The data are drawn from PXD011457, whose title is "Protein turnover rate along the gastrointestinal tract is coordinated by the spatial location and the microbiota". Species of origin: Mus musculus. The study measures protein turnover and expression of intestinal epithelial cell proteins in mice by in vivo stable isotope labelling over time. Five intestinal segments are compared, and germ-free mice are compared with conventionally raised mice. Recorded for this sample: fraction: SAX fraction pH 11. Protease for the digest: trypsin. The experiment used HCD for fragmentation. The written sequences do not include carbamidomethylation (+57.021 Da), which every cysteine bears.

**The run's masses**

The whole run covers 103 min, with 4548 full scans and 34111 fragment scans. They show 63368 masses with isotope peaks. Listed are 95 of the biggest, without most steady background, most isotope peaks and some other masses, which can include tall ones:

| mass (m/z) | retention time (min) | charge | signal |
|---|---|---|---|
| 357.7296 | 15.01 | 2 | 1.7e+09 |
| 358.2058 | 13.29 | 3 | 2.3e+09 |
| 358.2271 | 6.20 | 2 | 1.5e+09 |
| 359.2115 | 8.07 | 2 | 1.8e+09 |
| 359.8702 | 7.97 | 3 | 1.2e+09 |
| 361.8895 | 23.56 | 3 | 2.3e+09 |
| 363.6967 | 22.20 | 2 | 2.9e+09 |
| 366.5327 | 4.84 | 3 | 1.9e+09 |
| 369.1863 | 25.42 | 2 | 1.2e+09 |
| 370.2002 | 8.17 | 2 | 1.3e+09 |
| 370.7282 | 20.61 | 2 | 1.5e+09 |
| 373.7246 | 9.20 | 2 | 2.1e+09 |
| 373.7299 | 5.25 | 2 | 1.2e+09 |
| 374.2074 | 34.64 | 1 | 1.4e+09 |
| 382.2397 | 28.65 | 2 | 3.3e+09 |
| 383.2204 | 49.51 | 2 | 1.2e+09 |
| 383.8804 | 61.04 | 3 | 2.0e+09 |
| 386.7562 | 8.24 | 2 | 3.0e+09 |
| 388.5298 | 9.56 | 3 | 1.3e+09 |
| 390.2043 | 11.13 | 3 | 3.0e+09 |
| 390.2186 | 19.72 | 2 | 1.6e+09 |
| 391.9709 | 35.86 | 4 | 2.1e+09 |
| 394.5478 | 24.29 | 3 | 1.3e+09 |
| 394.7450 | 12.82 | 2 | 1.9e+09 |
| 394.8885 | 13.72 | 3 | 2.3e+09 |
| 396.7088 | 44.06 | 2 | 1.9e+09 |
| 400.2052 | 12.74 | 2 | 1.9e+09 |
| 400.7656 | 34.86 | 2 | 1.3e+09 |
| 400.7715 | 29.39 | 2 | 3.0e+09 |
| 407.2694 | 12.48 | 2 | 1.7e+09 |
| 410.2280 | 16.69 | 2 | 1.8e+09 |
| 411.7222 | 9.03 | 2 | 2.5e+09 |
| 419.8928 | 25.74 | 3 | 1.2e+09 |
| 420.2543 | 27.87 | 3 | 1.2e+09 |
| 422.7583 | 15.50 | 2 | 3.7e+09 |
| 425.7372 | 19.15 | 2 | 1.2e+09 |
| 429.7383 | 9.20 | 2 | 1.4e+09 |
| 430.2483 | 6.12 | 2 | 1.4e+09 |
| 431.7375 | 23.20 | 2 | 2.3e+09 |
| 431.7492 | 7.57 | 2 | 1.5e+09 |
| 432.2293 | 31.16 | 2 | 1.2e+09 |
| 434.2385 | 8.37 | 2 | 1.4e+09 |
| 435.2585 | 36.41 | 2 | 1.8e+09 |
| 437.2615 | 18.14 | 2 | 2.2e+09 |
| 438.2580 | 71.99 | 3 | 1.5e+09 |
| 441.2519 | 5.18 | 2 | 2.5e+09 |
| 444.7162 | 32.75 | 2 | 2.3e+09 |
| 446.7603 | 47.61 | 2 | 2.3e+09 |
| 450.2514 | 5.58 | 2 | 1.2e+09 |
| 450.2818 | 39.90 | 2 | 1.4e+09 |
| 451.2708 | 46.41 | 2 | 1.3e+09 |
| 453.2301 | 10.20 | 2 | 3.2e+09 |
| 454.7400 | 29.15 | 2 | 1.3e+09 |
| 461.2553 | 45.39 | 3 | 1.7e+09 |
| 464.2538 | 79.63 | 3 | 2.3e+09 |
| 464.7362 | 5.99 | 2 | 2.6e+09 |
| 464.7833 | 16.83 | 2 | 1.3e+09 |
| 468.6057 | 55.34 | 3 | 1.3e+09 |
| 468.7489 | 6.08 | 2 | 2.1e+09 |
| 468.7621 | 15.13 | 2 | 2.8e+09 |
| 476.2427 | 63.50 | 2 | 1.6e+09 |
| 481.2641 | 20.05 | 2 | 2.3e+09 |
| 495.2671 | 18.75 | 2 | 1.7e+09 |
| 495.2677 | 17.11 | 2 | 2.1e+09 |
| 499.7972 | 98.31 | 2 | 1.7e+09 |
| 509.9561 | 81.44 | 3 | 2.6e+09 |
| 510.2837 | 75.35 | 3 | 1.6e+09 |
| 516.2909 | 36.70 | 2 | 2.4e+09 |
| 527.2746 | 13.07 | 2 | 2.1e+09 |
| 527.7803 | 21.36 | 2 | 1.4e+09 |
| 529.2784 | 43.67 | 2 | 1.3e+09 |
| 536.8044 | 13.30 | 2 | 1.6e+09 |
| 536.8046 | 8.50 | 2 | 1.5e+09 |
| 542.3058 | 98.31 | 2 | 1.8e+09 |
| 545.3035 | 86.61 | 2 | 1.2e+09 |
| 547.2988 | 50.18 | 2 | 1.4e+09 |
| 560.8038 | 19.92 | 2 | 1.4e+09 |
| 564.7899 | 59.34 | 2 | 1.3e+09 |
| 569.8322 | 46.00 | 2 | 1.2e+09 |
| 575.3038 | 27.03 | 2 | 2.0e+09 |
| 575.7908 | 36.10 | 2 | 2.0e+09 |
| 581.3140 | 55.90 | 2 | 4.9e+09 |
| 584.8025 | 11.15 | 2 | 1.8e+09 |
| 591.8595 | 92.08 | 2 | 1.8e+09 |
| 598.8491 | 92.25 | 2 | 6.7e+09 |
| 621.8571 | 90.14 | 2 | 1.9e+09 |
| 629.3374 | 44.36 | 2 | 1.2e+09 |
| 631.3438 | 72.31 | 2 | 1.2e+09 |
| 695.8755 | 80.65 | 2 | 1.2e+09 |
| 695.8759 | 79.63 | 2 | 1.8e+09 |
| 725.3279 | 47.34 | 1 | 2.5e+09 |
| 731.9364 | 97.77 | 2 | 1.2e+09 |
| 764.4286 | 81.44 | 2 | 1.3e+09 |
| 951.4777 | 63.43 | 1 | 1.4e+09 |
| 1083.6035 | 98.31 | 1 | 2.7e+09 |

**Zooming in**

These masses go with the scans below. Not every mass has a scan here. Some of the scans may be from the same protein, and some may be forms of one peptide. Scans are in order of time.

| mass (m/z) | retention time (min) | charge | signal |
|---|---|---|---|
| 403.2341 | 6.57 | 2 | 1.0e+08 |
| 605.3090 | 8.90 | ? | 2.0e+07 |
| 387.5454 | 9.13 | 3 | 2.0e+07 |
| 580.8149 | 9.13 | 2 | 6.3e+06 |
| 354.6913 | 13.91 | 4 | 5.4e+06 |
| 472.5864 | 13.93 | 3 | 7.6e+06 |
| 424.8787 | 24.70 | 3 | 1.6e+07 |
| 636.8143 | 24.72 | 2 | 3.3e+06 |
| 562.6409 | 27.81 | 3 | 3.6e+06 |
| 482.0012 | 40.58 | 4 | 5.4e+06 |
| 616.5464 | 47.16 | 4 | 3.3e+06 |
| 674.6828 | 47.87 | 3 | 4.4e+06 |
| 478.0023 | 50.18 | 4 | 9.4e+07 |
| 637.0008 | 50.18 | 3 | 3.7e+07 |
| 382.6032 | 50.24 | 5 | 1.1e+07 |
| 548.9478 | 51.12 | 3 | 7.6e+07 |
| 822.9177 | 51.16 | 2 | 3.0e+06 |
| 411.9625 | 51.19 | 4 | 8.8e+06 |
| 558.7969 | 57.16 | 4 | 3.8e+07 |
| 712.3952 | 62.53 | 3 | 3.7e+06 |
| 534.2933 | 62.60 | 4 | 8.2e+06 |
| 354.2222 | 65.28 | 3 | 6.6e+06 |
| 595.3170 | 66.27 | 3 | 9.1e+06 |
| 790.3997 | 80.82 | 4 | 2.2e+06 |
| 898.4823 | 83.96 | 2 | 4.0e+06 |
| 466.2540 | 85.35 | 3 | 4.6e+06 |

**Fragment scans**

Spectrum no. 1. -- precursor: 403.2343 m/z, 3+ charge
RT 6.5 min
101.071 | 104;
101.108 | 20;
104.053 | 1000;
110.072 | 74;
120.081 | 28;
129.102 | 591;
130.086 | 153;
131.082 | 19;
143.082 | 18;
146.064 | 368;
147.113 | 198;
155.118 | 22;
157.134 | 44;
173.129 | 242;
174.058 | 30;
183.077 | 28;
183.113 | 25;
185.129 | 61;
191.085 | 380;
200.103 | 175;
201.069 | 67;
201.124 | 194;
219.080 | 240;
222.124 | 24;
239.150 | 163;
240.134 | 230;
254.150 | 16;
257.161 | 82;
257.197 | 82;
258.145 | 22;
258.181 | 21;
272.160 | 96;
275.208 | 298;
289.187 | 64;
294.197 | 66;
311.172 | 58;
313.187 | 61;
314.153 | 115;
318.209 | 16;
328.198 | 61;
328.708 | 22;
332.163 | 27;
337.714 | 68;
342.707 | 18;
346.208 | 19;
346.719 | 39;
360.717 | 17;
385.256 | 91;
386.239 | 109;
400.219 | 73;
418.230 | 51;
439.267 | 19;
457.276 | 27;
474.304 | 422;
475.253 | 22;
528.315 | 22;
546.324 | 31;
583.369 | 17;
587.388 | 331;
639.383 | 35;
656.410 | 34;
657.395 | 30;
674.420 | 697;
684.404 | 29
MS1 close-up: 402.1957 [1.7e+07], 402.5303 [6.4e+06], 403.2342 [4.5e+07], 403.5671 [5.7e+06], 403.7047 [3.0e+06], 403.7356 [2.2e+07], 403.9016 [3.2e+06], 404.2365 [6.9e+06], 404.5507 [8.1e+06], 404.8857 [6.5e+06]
Candidate peptides: no reliable match

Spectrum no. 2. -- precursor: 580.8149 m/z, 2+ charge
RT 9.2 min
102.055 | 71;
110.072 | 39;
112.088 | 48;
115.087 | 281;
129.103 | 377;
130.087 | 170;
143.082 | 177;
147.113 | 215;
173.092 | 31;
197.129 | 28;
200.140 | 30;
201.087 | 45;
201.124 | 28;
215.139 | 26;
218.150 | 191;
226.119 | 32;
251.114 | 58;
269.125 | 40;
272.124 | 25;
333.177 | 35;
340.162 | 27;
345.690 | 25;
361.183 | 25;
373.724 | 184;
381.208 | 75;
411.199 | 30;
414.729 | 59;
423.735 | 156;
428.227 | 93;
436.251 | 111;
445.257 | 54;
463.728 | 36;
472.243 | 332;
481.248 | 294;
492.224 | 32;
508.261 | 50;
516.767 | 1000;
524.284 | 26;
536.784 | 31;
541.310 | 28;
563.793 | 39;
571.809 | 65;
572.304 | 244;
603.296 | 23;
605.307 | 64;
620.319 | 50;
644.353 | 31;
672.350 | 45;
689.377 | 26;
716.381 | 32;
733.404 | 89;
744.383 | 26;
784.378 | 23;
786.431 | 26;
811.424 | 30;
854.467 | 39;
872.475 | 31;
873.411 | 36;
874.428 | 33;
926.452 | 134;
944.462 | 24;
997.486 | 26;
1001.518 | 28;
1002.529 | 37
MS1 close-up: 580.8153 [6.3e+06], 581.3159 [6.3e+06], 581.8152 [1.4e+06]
Candidate peptides: {"AAERLMRDAK": "99%"}
From: F-actin-uncapping protein LRRC16A (Carmil1, Q6EDY6)
Marked peaks:
129.103,y1-H2O
472.243,b8++
115.087,a2
572.304,p-NH3++
147.113,y1
218.150,y2
143.082,b2
130.087,y1-NH3
926.452,b8-NH3
436.251,y7-H2O++
428.227,b4
733.404,y6
102.055,imm E
571.809,p-H2O++
414.729,b7++
445.257,y7++
620.319,y5
112.088,imm R-NH3
201.087,AE internal
672.350,b6
463.728,b8-NH3++
333.177,y3
716.381,y6-NH3
644.353,a6
536.784,y9-NH3++
872.475,y7-NH3
173.092,AE-CO internal
811.424,b7-NH3
200.140,y2-H2O
411.199,b4-NH3
1001.518,y8-NH3
541.310,b5
201.124,y2-NH3
997.486,b9-NH3
524.284,b5-NH3
272.124,b3
603.296,y5-NH3

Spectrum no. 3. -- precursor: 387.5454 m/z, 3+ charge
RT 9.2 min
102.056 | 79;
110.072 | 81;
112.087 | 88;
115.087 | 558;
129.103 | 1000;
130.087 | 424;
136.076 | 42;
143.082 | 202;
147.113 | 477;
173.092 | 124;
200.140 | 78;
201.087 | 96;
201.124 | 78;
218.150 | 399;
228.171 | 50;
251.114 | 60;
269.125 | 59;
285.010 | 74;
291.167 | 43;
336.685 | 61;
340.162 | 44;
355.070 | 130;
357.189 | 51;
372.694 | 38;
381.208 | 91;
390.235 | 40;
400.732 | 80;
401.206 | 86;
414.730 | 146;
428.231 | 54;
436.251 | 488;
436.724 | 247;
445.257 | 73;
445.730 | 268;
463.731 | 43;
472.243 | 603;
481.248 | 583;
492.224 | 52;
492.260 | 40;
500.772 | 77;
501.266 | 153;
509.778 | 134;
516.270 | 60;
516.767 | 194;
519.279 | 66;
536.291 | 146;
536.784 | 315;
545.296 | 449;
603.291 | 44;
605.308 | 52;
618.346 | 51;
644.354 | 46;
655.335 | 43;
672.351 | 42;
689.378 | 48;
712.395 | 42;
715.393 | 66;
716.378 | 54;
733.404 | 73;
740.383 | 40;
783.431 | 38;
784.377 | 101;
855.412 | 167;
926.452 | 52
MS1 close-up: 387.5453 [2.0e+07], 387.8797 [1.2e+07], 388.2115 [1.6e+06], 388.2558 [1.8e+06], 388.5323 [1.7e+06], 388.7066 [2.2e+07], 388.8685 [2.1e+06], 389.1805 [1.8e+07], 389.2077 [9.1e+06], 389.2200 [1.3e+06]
Same neutral mass as scan 2, in a different charge state and at about the same time. Shared peaks include that scan's b4, b6, b7++, b8++, y1, y2, y6 and y7++.
Candidate peptides: {"AAERLMRDAK": "99%"}
From: F-actin-uncapping protein LRRC16A (Carmil1, Q6EDY6)
Marked peaks:
129.103,y1-H2O
472.243,b8++
115.087,a2
436.251,y7-H2O++
147.113,y1
545.296,y9++
130.087,y1-NH3
218.150,y2
536.784,y9-NH3++
143.082,b2
501.266,y8-NH3++
414.730,b7++
536.291,y9-H2O++
509.778,y8++
173.092,AE-CO internal
201.087,AE internal
112.087,imm R-NH3
102.056,imm E
201.124,y2-NH3
200.140,y2-H2O
500.772,y8-H2O++
445.257,y7++
733.404,y6
715.393,y6-H2O
428.231,b4
716.378,y6-NH3
926.452,b8-NH3
357.189,AER internal
644.354,a6
603.291,y5-NH3
463.731,b8-NH3++
672.351,b6

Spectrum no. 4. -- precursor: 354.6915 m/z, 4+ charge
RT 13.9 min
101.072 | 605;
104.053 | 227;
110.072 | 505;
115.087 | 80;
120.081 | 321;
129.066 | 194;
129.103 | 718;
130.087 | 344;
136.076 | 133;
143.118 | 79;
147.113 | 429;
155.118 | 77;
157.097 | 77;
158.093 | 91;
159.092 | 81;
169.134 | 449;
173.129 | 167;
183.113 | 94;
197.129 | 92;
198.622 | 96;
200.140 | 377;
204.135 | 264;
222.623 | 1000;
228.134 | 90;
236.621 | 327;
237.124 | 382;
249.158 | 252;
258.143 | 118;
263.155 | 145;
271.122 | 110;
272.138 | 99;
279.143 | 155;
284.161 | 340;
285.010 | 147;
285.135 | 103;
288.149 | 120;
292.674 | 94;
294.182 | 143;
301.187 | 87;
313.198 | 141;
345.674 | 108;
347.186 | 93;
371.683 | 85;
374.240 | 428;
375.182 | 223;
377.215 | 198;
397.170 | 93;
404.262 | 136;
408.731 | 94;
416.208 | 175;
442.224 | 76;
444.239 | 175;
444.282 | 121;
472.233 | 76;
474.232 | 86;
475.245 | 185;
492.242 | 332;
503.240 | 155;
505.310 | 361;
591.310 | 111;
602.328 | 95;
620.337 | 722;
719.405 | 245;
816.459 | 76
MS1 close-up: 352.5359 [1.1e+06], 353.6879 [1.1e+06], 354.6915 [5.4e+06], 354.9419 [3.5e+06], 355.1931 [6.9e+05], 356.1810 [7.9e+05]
Candidate peptides: {"GAMRSPPVDTTRK": "99%"}
From: F-actin-uncapping protein LRRC16A (Carmil1, Q6EDY6)
Marked peaks:
620.337,y5
129.103,y1-H2O
101.072,a2
147.113,y1
505.310,y4
130.087,y1-NH3
719.405,y6
104.053,imm M
375.182,MRS internal
129.066,b2
475.245,a5
416.208,b4
503.240,b5
294.182,PPV internal
404.262,y3
602.328,y5-H2O
408.731,y7++
474.232,DTTR internal
472.233,MRSP internal
816.459,y7

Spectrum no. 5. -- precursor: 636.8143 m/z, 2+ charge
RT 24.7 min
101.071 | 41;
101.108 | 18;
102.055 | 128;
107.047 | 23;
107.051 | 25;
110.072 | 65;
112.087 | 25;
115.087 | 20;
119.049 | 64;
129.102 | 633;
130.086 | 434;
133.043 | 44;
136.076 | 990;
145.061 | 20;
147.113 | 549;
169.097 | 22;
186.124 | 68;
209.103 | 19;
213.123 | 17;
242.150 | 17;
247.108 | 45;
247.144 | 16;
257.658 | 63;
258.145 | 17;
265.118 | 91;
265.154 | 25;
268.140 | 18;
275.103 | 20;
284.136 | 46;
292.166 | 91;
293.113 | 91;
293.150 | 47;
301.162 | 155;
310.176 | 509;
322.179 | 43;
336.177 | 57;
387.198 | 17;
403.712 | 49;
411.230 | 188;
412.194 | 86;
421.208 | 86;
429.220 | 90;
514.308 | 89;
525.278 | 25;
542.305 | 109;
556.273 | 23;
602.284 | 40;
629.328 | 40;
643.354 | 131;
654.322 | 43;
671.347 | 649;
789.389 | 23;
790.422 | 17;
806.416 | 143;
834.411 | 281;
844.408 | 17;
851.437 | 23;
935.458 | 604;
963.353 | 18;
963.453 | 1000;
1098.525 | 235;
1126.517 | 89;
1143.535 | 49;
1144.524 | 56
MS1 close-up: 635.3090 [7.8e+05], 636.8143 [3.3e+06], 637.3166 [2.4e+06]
Candidate peptides: {"SGRQIEYEYK": "99%"}
From: Lamin-B1 (Lmnb1, P14733)
Marked peaks:
963.453,b8
136.076,imm Y
671.347,b6
129.102,y1-H2O
935.458,a8
147.113,y1
310.176,y2
130.086,y1-NH3
834.411,b7
1098.525,a9
301.162,b3
806.416,a7
643.354,a6
102.055,imm E
542.305,b5
265.118,EY-CO internal
292.166,y2-H2O
293.113,EY internal
429.220,b4
514.308,a5
1126.517,b9
421.208,y3-H2O
412.194,b4-NH3
336.177,b6++
293.150,y2-NH3
284.136,b3-NH3
654.322,b6-NH3
101.071,imm Q
602.284,y4
525.278,b5-NH3
112.087,imm R-NH3
556.273,y8-NH3++
275.103,EY-H2O internal
145.061,b2
101.108,imm K
242.150,QI internal
844.408,y6

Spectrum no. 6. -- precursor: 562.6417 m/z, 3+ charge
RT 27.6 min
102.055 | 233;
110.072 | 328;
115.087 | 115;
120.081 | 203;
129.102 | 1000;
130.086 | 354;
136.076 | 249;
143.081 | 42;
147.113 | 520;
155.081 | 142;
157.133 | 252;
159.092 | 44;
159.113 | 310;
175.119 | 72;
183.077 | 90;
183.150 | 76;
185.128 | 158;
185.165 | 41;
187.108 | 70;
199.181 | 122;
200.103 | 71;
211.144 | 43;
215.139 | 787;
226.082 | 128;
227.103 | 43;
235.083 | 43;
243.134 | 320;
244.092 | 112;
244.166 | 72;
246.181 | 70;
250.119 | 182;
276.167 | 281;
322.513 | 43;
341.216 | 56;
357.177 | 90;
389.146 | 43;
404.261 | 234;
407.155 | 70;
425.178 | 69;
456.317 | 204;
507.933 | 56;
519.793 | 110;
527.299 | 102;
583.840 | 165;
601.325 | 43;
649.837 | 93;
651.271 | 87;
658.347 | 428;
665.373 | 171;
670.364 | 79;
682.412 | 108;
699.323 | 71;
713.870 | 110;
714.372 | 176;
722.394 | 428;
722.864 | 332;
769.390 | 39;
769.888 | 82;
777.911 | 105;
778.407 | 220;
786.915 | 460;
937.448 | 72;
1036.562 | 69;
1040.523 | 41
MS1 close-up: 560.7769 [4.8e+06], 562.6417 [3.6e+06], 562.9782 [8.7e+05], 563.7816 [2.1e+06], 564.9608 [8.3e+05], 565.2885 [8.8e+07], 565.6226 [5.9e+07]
Candidate peptides: {"IENYLLRNHETRK": "99%"}
From: F-actin-uncapping protein LRRC16A (Carmil1, Q6EDY6)
Marked peaks:
129.102,y1-H2O
215.139,a2
147.113,y1
786.915,y12++
722.394,y11++
130.086,y1-NH3
110.072,imm H
243.134,b2
136.076,imm Y
404.261,y3
102.055,imm E
778.407,y12-NH3++
665.373,y10++
583.840,y9++
226.082,EN-H2O internal
244.092,EN internal
777.911,y12-H2O++
527.299,y8++
357.177,b3
670.364,y5
407.155,ENY internal
1036.562,y8-NH3
389.146,ENY-H2O internal

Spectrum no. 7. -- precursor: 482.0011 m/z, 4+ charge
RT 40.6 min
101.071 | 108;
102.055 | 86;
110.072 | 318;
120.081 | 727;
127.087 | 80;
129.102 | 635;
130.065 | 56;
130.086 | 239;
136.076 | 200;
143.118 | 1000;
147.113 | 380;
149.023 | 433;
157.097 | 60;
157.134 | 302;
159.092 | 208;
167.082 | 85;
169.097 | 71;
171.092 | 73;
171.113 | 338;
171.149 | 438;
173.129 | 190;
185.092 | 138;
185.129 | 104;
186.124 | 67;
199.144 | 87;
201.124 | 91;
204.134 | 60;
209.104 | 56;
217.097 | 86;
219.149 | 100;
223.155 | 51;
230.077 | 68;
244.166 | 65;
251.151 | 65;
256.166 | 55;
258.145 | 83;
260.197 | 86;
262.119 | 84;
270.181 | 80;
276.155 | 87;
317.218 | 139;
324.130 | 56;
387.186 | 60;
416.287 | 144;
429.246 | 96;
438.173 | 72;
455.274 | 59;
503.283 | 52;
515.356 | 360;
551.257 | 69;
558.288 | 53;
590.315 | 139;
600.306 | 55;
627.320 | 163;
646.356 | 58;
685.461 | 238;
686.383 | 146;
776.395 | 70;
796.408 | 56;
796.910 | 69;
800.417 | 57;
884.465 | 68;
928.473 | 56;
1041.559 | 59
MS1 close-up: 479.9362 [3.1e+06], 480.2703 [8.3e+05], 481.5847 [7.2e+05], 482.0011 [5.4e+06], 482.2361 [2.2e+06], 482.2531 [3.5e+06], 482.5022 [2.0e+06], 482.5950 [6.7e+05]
Candidate peptides: {"VAVNDAHLLQYNHRM(ox)K": "50%", "LSM(ox)MLSTRSNQIETLGK": "20%", "something unlisted": "30%"}
More than one sequence is compatible with the scan.
From: Galectin-3 (Lgals3, P16110), if the peptide is right
Marked peaks, taking the likeliest candidate:
143.118,a2
129.102,y1-H2O
147.113,y1
171.113,b2
110.072,imm H
130.086,y1-NH3
136.076,imm Y
101.071,imm Q
270.181,b3
438.173,NDAH internal
1041.559,y8-CH4SO
800.417,y6-CH4SO
324.130,DAH internal
928.473,y7-CH4SO

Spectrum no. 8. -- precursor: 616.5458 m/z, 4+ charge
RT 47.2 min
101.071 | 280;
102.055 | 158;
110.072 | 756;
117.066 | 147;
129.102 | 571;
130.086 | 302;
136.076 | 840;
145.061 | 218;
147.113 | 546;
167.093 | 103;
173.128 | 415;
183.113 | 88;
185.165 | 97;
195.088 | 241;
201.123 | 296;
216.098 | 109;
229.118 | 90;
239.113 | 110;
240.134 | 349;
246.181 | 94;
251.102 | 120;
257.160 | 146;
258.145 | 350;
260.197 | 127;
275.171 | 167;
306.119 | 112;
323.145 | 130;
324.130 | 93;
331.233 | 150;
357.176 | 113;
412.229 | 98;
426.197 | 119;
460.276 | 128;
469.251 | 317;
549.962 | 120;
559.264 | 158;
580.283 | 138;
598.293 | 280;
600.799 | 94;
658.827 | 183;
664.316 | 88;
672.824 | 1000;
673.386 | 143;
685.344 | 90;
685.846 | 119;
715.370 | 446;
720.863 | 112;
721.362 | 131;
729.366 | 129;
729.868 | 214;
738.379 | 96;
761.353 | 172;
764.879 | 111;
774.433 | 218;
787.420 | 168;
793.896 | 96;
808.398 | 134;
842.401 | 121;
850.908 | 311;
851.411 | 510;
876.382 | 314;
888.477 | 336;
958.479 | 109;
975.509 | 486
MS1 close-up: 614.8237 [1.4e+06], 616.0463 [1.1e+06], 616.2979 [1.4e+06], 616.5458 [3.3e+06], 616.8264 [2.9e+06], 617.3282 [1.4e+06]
Candidate peptides: {"GSCSRAVNREINLQ(deam)DYEGHQK as its M+1 isotope": "80%", "GSCSRAVNREINLQDYEGHQK as its M+2 isotope": "5%", "something unlisted": "15%"}
A deamidated peptide is hard to tell from a heavier isotope of the unmodified one.
From: Fibrinogen alpha chain (Fga, E9PV24)
Marked peaks, taking the likeliest candidate:
672.824,b12++
136.076,imm Y
110.072,imm H
129.102,y1-H2O
147.113,y1
258.145,y2-NH3
469.251,y4
876.382,y7
130.086,y1-NH3
101.071,imm Q
598.293,y5
195.088,GH internal
145.061,b2
729.868,b13++ 13C
761.353,y6
275.171,y2
559.264,b10++
102.055,imm E
117.066,a2
257.160,y2-H2O
580.283,y5-H2O
323.145,GHQ internal
729.366,b13++
842.401,b15-H2O++
357.176,EIN internal
306.119,EGH-H2O internal
167.093,GH-CO internal
412.229,y3
324.130,EGH internal
664.316,b12-NH3++

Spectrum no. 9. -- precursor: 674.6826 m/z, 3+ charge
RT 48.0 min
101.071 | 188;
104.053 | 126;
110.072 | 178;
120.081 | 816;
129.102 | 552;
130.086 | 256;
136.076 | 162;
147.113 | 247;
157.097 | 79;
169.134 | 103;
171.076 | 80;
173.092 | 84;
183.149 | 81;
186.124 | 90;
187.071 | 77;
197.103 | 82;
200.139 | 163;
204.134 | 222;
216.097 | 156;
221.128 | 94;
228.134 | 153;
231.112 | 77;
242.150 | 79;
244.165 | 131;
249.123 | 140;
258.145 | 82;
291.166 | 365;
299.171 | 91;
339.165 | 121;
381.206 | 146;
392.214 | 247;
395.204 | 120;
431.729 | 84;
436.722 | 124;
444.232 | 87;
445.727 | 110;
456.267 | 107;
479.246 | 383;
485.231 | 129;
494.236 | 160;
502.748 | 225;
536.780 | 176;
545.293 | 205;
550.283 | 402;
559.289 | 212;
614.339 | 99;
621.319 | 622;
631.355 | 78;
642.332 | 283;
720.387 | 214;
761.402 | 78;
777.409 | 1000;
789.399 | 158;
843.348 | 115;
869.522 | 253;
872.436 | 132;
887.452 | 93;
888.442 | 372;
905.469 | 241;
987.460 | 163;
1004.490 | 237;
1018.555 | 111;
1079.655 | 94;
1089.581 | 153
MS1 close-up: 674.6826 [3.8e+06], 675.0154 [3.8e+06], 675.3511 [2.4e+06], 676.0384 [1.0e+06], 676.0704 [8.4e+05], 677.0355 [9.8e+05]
Candidate peptides: {"GRNKGEFTNLQGVAASTSGK": "99%"}
From: Tripartite motif-containing protein 2 (Trim2, Q9ESN6)
Marked peaks:
777.409,y9
120.081,imm F
621.319,y7
129.102,y1-H2O
550.283,y6
479.246,y5
888.442,y10-NH3
291.166,y3
642.332,b6
130.086,y1-NH3
147.113,y1
392.214,y4
905.469,y10
1004.490,b9
502.748,b9++
204.134,y2
720.387,y8
559.289,b10++
101.071,imm Q
987.460,b9-NH3
200.139,NL-CO internal
494.236,b9-NH3++
789.399,b7
216.097,TN internal
228.134,NL internal
249.123,FT internal
872.436,b8-H2O
436.722,b8-H2O++
395.204,b7++
1018.555,y11
445.727,b8++
456.267,b4
614.339,a6
221.128,FT-CO internal
887.452,y10-H2O
299.171,LQG internal
186.124,y2-H2O
444.232,y10-H2O++
197.103,b2-NH3
242.150,LQ internal
157.097,GV internal
761.402,a7
187.071,GE internal
231.112,FT-H2O internal

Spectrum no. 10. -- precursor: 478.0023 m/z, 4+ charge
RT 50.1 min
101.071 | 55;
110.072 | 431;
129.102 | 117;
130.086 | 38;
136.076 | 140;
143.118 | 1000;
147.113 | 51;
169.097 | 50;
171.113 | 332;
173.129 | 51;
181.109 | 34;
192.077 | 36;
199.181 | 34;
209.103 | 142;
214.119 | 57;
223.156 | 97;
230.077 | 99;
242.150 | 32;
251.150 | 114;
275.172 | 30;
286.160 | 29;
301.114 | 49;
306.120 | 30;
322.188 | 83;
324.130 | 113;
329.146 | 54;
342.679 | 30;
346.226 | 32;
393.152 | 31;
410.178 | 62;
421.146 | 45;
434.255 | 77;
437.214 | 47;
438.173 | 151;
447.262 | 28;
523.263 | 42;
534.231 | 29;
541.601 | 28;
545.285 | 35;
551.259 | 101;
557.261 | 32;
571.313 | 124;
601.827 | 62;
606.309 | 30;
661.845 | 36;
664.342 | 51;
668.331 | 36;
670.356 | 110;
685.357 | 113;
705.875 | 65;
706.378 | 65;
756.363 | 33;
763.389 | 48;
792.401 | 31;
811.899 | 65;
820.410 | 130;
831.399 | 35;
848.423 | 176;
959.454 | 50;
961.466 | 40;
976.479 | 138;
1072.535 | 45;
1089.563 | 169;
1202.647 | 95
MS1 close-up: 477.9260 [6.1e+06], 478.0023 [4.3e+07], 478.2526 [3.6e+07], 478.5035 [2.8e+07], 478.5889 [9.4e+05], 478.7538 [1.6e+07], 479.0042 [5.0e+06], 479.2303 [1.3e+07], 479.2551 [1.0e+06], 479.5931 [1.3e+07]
Candidate peptides: {"VAVNDAHLLQYNHRMK": "99%"}
From: Galectin-3 (Lgals3, P16110)
Marked peaks:
143.118,a2
110.072,imm H
171.113,b2
848.423,y6
1089.563,y8
438.173,NDAH internal
209.103,AH internal
136.076,imm Y
976.479,y7
820.410,y13++
571.313,y4
129.102,y1-H2O
251.150,HL internal
324.130,DAH internal
685.357,y5
670.356,y10++
230.077,ND internal
223.156,HL-CO internal
1202.647,y9
322.188,AHL internal
434.255,y3
811.899,y13-NH3++
706.378,y11++ 13C
705.875,y11++
601.827,y9++
214.119,VN internal
101.071,imm Q
329.146,VND internal
147.113,y1
959.454,y7-NH3
301.114,NDA internal
763.389,y12++
437.214,DAHL internal
1072.535,y8-NH3
130.086,y1-NH3
661.845,y10-NH3++
668.331,y5-NH3
545.285,y8++
831.399,y6-NH3
181.109,AH-CO internal
242.150,LQ internal
286.160,y4++

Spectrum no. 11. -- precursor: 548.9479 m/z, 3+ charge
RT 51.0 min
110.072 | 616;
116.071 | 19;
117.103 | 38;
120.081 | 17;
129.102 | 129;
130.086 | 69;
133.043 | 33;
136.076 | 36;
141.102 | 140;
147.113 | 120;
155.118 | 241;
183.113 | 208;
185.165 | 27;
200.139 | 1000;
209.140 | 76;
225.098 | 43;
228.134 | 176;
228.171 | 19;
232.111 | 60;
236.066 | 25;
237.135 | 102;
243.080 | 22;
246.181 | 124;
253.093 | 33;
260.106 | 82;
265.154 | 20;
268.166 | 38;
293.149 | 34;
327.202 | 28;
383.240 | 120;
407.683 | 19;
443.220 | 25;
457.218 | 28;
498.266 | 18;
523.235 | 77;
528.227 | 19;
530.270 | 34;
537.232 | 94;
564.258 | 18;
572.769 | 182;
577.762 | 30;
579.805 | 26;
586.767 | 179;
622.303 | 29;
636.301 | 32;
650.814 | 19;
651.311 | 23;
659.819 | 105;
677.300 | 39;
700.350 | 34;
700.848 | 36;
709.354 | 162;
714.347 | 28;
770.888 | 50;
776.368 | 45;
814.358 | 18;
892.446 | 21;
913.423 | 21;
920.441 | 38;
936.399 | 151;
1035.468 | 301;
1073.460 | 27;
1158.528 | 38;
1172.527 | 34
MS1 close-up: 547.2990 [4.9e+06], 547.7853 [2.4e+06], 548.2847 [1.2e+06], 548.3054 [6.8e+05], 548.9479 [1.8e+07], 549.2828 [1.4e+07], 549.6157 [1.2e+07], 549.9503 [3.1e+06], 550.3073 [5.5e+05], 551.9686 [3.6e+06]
Candidate peptides: {"NIVCVGRNYADHVK": "99%"}
From: Oxaloacetate tautomerase FAHD1, mitochondrial (Fahd1, Q8R0F8)
Marked peaks:
200.139,a2
110.072,imm H
228.134,b2
709.354,y12++
129.102,y1-H2O
246.181,y2
147.113,y1
383.240,y3
659.819,y11++
237.135,HV internal
260.106,VC internal
209.140,HV-CO internal
130.086,y1-NH3
232.111,VC-CO internal
225.098,DH-CO internal
700.848,y12-H2O++ 13C
136.076,imm Y
700.350,y12-H2O++
530.270,y9++
133.043,imm C(cam)
253.093,DH internal
327.202,b3
579.805,y10++
651.311,y11-NH3++
228.171,y2-H2O
650.814,y11-H2O++
498.266,y4

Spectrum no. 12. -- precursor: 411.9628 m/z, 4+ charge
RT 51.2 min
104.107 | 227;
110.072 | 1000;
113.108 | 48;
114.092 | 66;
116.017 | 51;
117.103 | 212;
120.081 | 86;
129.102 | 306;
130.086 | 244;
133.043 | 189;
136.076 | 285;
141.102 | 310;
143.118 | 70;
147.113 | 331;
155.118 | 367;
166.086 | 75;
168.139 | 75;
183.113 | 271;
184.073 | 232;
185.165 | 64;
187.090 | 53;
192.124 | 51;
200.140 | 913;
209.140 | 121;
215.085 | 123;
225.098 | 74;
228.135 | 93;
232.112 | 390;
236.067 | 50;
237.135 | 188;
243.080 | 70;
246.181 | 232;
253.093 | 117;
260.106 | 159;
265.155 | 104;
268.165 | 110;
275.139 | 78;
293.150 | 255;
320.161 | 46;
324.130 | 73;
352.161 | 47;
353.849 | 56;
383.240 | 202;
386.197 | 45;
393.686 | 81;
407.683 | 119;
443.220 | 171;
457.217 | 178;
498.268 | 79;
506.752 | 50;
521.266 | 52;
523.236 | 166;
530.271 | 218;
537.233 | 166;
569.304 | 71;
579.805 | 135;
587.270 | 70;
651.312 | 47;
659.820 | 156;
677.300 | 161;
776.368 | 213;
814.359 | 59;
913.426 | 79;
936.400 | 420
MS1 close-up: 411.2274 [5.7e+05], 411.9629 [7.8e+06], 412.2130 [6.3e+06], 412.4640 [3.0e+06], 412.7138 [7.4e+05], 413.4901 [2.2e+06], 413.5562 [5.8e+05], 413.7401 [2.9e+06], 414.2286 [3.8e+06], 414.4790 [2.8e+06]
Same neutral mass as scan 11, at another charge and at about the same time. Shared peaks include scan 11's b2, y1, y2, y3, y4, y9++, y10++ and y11++.
Candidate peptides: {"NIVCVGRNYADHVK": "99%"}
From: Oxaloacetate tautomerase FAHD1, mitochondrial (Fahd1, Q8R0F8)
Marked peaks:
110.072,imm H
200.140,a2
147.113,y1
129.102,y1-H2O
136.076,imm Y
130.086,y1-NH3
246.181,y2
530.271,y9++
383.240,y3
133.043,imm C(cam)
659.820,y11++
579.805,y10++
228.135,b2
498.268,y4
324.130,ADH internal
569.304,y5
353.849,y9+++
521.266,y9-H2O++
192.124,y3++
352.161,DHV internal
651.312,y11-NH3++

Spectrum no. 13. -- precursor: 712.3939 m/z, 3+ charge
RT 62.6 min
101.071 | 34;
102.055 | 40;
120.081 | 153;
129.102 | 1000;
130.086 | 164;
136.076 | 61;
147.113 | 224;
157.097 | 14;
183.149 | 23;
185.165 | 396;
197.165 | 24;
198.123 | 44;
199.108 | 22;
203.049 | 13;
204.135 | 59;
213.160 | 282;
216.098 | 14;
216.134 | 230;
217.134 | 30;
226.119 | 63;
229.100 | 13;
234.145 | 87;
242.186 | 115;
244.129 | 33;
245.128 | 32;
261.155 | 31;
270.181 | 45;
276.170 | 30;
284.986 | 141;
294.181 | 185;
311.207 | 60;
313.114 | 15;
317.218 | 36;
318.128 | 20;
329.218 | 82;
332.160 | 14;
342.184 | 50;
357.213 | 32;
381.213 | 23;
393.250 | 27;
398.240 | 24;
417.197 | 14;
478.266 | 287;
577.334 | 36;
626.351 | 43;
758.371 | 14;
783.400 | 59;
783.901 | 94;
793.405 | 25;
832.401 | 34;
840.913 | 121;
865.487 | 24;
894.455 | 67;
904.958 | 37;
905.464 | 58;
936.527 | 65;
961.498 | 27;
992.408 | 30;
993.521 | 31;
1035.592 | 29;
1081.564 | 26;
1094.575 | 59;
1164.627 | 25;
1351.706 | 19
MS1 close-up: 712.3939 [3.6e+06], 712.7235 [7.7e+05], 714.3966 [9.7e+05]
Candidate peptides: {"VILKN(deam)SQGEEVAQRSTVFK as its M+1 isotope": "80%", "VILKNSQ(deam)GEEVAQRSTVFK as its M+1 isotope": "5%"}
From: Lamin-B1 (Lmnb1, P14733)
Marked peaks, taking the likeliest candidate:
129.102,y1-H2O
185.165,a2
213.160,b2
147.113,y1
294.181,y2
130.086,y1-NH3
120.081,imm F
840.913,y15++
783.901,y14++ 13C
936.527,y8
783.400,y14++
905.464,y16++ 13C
102.055,imm E
904.958,y16++
832.401,y15-NH3++
101.071,imm Q
357.213,LKN(deam) internal
276.170,y2-H2O
1035.592,y9
393.250,y3
961.498,y17++
1164.627,y10
865.487,y7

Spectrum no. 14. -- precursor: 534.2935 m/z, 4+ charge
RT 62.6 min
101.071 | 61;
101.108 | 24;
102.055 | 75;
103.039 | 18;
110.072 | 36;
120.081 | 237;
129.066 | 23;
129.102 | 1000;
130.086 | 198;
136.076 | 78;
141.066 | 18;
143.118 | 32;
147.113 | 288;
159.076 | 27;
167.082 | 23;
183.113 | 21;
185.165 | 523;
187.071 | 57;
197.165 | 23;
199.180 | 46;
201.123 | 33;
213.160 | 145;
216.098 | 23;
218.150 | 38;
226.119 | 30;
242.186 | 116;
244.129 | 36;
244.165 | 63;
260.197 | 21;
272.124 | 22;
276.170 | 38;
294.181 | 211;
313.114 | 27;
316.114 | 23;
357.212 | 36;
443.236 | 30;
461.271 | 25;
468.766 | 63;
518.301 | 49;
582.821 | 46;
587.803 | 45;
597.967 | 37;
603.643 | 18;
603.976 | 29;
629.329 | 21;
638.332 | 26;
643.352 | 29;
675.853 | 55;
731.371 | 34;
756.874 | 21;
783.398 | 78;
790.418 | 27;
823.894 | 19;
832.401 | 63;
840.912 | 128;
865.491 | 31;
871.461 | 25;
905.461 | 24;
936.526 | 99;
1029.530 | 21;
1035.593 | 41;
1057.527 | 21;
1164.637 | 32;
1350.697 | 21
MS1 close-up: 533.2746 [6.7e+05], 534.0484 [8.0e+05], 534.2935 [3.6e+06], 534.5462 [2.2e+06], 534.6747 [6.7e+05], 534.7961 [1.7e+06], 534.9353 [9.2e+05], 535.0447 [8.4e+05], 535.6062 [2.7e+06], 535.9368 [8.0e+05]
Candidate peptides: {"VILKN(deam)SQGEEVAQRSTVFK": "98%"}
From: Lamin-B1 (Lmnb1, P14733)
Marked peaks:
129.102,y1-H2O
185.165,a2
147.113,y1
120.081,imm F
294.181,y2
130.086,y1-NH3
213.160,b2
840.912,y15++
242.186,LK internal
936.526,y8
783.398,y14++
102.055,imm E
468.766,y8++
832.401,y15-NH3++
101.071,imm Q
187.071,GE internal
675.853,y12++
518.301,y9++
582.821,y10++
1035.593,y9
276.170,y2-H2O
357.212,LKN(deam) internal
244.129,KN(deam) internal
731.371,y13-NH3++
201.123,TV internal
1164.637,y10
865.491,y7
443.236,AQRS internal
603.976,y16+++ 13C
159.076,GE-CO internal
638.332,y11-H2O++
871.461,b16++
101.108,imm K
316.114,GEE internal
216.098,SQ internal
1350.697,y12
183.113,TV-H2O internal
603.643,y16+++

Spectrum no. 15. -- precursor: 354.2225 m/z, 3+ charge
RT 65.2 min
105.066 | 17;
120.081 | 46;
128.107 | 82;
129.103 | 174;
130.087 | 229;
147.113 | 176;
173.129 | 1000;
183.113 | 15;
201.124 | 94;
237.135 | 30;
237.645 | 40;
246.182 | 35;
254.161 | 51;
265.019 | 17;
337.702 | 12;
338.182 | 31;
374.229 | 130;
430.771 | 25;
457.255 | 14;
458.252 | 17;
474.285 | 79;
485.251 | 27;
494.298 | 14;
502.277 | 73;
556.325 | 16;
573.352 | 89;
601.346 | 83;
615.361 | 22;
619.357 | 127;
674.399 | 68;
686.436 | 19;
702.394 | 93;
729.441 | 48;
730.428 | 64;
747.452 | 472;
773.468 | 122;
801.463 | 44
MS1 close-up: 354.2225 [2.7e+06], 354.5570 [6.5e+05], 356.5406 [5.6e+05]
Candidate peptides: {"ISIPRTFVK": "99%"}
From: F-actin-uncapping protein LRRC16A (Carmil1, Q6EDY6)
Marked peaks:
173.129,a2
747.452,y6
130.087,y1-NH3
147.113,y1
129.103,y1-H2O
374.229,y6++
201.124,b2
601.346,PRTFV internal
474.285,y8++
502.277,PRTF internal
730.428,y6-NH3
254.161,PR internal
729.441,y6-H2O
120.081,imm F
246.182,y2
430.771,y7++
183.113,b2-H2O
494.298,y4

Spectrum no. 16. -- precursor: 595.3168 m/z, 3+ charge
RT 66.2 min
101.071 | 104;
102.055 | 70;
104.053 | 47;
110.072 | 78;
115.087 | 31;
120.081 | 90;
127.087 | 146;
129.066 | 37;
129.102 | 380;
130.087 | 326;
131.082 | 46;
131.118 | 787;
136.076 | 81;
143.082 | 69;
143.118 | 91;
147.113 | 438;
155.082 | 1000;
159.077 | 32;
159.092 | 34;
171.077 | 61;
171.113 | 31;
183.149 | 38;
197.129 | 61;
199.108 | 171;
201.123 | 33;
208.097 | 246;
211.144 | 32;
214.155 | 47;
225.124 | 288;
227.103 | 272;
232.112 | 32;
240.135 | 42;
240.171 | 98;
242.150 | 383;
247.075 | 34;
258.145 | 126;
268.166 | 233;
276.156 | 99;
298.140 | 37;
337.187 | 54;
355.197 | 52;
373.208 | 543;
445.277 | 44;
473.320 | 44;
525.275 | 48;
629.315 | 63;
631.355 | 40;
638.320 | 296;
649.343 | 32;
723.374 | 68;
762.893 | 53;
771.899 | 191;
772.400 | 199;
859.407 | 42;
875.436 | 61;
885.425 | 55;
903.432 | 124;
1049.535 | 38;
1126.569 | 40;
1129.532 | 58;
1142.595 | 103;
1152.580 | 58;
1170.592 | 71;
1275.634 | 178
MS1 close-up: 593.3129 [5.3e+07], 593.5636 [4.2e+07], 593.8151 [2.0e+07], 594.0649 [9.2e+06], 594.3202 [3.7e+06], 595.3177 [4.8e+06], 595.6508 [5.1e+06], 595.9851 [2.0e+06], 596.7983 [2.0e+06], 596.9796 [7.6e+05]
Candidate peptides: {"LQPGLPEARFGSGTPEK": "90%"}
From: F-actin-uncapping protein LRRC16A (Carmil1, Q6EDY6)
Marked peaks:
373.208,y3
147.113,y1
242.150,b2
129.102,y1-H2O
130.087,y1-NH3
638.320,y12++
225.124,b2-NH3
268.166,PGL internal
772.400,y15++ 13C
771.899,y15++
1275.634,y12
258.145,y2-H2O
101.071,imm Q
276.156,y2
120.081,imm F
102.055,imm E
723.374,y14++
629.315,y12-H2O++
762.893,y15-H2O++
355.197,y3-H2O
525.275,y10++
214.155,a2
1049.535,y10
298.140,PEA internal

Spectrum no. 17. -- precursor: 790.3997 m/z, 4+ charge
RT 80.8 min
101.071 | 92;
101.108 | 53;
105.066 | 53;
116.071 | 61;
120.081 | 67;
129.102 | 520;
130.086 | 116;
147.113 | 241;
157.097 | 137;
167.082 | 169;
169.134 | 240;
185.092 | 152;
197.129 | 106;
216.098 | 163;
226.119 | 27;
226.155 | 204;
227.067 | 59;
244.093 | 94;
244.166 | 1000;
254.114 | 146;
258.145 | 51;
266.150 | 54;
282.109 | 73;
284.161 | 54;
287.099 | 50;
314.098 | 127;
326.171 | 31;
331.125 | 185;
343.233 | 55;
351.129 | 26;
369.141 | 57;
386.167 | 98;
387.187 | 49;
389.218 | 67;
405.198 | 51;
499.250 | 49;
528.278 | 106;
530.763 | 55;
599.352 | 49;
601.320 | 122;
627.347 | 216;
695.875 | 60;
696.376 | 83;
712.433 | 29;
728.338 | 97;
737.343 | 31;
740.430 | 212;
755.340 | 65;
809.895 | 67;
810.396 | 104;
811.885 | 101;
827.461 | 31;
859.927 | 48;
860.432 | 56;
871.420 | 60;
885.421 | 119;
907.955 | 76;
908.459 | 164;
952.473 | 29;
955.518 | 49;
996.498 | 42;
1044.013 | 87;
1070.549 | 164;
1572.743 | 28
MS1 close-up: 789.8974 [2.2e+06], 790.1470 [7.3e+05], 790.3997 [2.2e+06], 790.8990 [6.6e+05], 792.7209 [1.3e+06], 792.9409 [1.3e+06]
Candidate peptides: {"KLGNDVISQDPSSPVSCNTERLEGGATVPK as its M+3 isotope": "85%", "something unlisted": "15%"}
From: F-actin-uncapping protein LRRC16A (Carmil1, Q6EDY6)
Marked peaks:
244.166,y2
129.102,y1-H2O
147.113,y1
627.347,b6
740.430,b7
226.155,y2-H2O
331.125,SQD internal
908.459,y17++ 13C
1070.549,b10
130.086,y1-NH3
528.278,b5
810.396,y15++ 13C
386.167,GNDV internal
244.093,EGG internal
101.071,imm Q
907.955,y17++
809.895,y15++
343.233,y3
284.161,SPV internal
266.150,SPV-H2O internal
101.108,a1
287.099,GND internal
955.518,b9
599.352,a6
827.461,b8
712.433,a7

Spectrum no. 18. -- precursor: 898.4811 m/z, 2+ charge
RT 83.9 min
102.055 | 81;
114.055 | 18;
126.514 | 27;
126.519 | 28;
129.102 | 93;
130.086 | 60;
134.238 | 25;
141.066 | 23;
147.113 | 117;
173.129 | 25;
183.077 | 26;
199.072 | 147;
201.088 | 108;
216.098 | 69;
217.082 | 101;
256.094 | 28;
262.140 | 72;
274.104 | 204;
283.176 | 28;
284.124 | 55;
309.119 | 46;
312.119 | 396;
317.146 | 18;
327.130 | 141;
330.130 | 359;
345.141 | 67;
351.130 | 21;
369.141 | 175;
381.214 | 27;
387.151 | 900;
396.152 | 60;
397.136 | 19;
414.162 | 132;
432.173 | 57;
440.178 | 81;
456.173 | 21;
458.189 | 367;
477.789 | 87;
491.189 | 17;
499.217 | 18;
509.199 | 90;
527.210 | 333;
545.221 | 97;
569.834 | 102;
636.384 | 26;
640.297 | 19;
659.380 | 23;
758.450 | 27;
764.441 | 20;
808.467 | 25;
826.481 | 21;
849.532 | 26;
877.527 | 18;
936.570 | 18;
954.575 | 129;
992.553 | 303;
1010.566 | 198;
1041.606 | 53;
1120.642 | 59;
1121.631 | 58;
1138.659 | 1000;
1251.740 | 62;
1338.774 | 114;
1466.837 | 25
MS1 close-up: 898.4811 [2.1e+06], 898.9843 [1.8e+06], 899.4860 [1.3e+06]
Candidate peptides: {"(ac)-ASEGASIPSPVVRQIDK": "99%"}
From: Tripartite motif-containing protein 2 (Trim2, Q9ESN6)
Marked peaks:
1138.659,y10
387.151,b4
312.119,b3-H2O
458.189,b5
330.130,b3
527.210,b6-H2O
274.104,SEG internal
369.141,b4-H2O
199.072,SE-H2O internal
954.575,y8
147.113,y1
1338.774,y12
201.088,b2
569.834,y10++
217.082,SE internal
545.221,b6
129.102,y1-H2O
477.789,y8++
440.178,b5-H2O
102.055,imm E
262.140,y2
216.098,GAS internal
345.141,SEGA internal
1251.740,y11
130.086,y1-NH3
1120.642,y10-H2O
1121.631,y10-NH3
1041.606,y9
256.094,SEG-H2O internal
381.214,PSPV internal
758.450,y6
636.384,PSPVVR internal
183.077,b2-H2O
1466.837,y14
659.380,y5
640.297,b7-H2O
114.055,b1
936.570,y8-H2O

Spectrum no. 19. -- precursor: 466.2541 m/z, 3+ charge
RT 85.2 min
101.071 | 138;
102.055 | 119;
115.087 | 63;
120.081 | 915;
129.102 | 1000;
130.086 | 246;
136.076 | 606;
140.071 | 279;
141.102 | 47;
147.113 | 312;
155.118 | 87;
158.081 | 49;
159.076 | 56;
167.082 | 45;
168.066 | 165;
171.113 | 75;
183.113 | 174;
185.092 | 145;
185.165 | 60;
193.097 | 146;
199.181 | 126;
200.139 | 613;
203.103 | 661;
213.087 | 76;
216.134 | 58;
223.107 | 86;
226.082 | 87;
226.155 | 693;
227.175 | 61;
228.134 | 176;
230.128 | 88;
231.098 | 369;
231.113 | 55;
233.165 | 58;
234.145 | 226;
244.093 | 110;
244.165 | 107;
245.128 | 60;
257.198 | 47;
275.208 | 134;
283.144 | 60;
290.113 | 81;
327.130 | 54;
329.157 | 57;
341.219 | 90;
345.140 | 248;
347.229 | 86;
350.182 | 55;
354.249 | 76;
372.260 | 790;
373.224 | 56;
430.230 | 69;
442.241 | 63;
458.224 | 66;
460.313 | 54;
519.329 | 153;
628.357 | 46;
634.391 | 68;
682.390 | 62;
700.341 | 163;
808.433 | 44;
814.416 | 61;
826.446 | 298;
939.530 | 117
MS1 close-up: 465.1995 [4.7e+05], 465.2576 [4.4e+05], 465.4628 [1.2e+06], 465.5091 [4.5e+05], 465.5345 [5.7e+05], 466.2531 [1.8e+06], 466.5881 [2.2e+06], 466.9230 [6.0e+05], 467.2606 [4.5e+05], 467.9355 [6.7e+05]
Candidate peptides: {"TENLLGSYFPKK": "99%"}
From: Proteasome activator complex subunit 1 (Psme1, P97371)
Marked peaks:
129.102,y1-H2O
120.081,imm F
372.260,y3
226.155,PK internal
203.103,a2
200.139,NL-CO internal
136.076,imm Y
231.098,b2
147.113,y1
826.446,y7
345.140,b3
130.086,y1-NH3
228.134,NL internal
519.329,y4
275.208,y2
199.181,LL-CO internal
102.055,imm E
939.530,y8
244.093,EN internal
341.219,NLL internal
226.082,EN-H2O internal
354.249,y3-H2O
213.087,b2-H2O
171.113,LG internal
430.230,a4
458.224,b4
682.390,y5
227.175,LL internal
245.128,FP internal
373.224,FPK internal
327.130,b3-H2O
257.198,y2-H2O
808.433,y7-H2O

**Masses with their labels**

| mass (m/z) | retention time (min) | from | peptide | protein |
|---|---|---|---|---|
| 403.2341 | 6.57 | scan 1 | unlabelled | - |
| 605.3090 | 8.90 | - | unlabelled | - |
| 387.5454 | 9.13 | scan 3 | AAERLMRDAK | Carmil1 |
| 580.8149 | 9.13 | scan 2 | AAERLMRDAK | Carmil1 |
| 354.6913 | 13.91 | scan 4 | GAMRSPPVDTTRK | Carmil1 |
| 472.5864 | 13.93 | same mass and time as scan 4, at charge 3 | GAMRSPPVDTTRK | Carmil1 |
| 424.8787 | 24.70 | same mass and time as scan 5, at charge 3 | SGRQIEYEYK | Lmnb1 |
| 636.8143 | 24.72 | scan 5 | SGRQIEYEYK | Lmnb1 |
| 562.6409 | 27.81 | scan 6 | IENYLLRNHETRK | Carmil1 |
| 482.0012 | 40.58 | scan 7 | VAVNDAHLLQYNHRM(ox)K (only a guess) | Lgals3, if the peptide is right |
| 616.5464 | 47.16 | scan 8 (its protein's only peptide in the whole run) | GSCSRAVNREINLQ(deam)DYEGHQK as its M+1 isotope (uncertain) | Fga (rests on one peptide) |
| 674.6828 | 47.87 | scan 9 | GRNKGEFTNLQGVAASTSGK | Trim2 |
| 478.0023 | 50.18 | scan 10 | VAVNDAHLLQYNHRMK | Lgals3 |
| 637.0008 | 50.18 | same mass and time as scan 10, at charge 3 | VAVNDAHLLQYNHRMK | Lgals3 |
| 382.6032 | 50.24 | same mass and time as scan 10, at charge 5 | VAVNDAHLLQYNHRMK | Lgals3 |
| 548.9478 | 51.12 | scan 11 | NIVCVGRNYADHVK | Fahd1 |
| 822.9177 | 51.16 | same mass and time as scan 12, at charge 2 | NIVCVGRNYADHVK | Fahd1 |
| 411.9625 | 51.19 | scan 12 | NIVCVGRNYADHVK | Fahd1 |
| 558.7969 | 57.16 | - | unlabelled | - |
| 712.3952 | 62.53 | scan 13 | VILKN(deam)SQGEEVAQRSTVFK as its M+1 isotope (uncertain) | Lmnb1 |
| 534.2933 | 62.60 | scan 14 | VILKN(deam)SQGEEVAQRSTVFK | Lmnb1 |
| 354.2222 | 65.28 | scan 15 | ISIPRTFVK | Carmil1 |
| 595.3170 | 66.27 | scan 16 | LQPGLPEARFGSGTPEK | Carmil1 |
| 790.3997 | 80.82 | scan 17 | KLGNDVISQDPSSPVSCNTERLEGGATVPK as its M+3 isotope | Carmil1 |
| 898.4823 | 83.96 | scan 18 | (ac)-ASEGASIPSPVVRQIDK | Trim2 |
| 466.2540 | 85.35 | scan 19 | TENLLGSYFPKK | Psme1 |

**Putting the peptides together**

- Scans 2, 3, 4, 6, 15, 16 and 17: 6 peptides of F-actin-uncapping protein LRRC16A (Carmil1, Q6EDY6). These scans cover residues 661-673, 723-732, 815-823, 1099-1111 and 1186-1232 of its 1374 residues.
- Scans 5, 13 and 14: 2 peptides of Lamin-B1 (Lmnb1, P14733). These scans cover residues 233-242 and 530-548 of its 588 residues.
- Scans 9 and 18: 2 peptides of Tripartite motif-containing protein 2 (Trim2, Q9ESN6). These scans cover residues 2-18 and 480-499 of its 744 residues.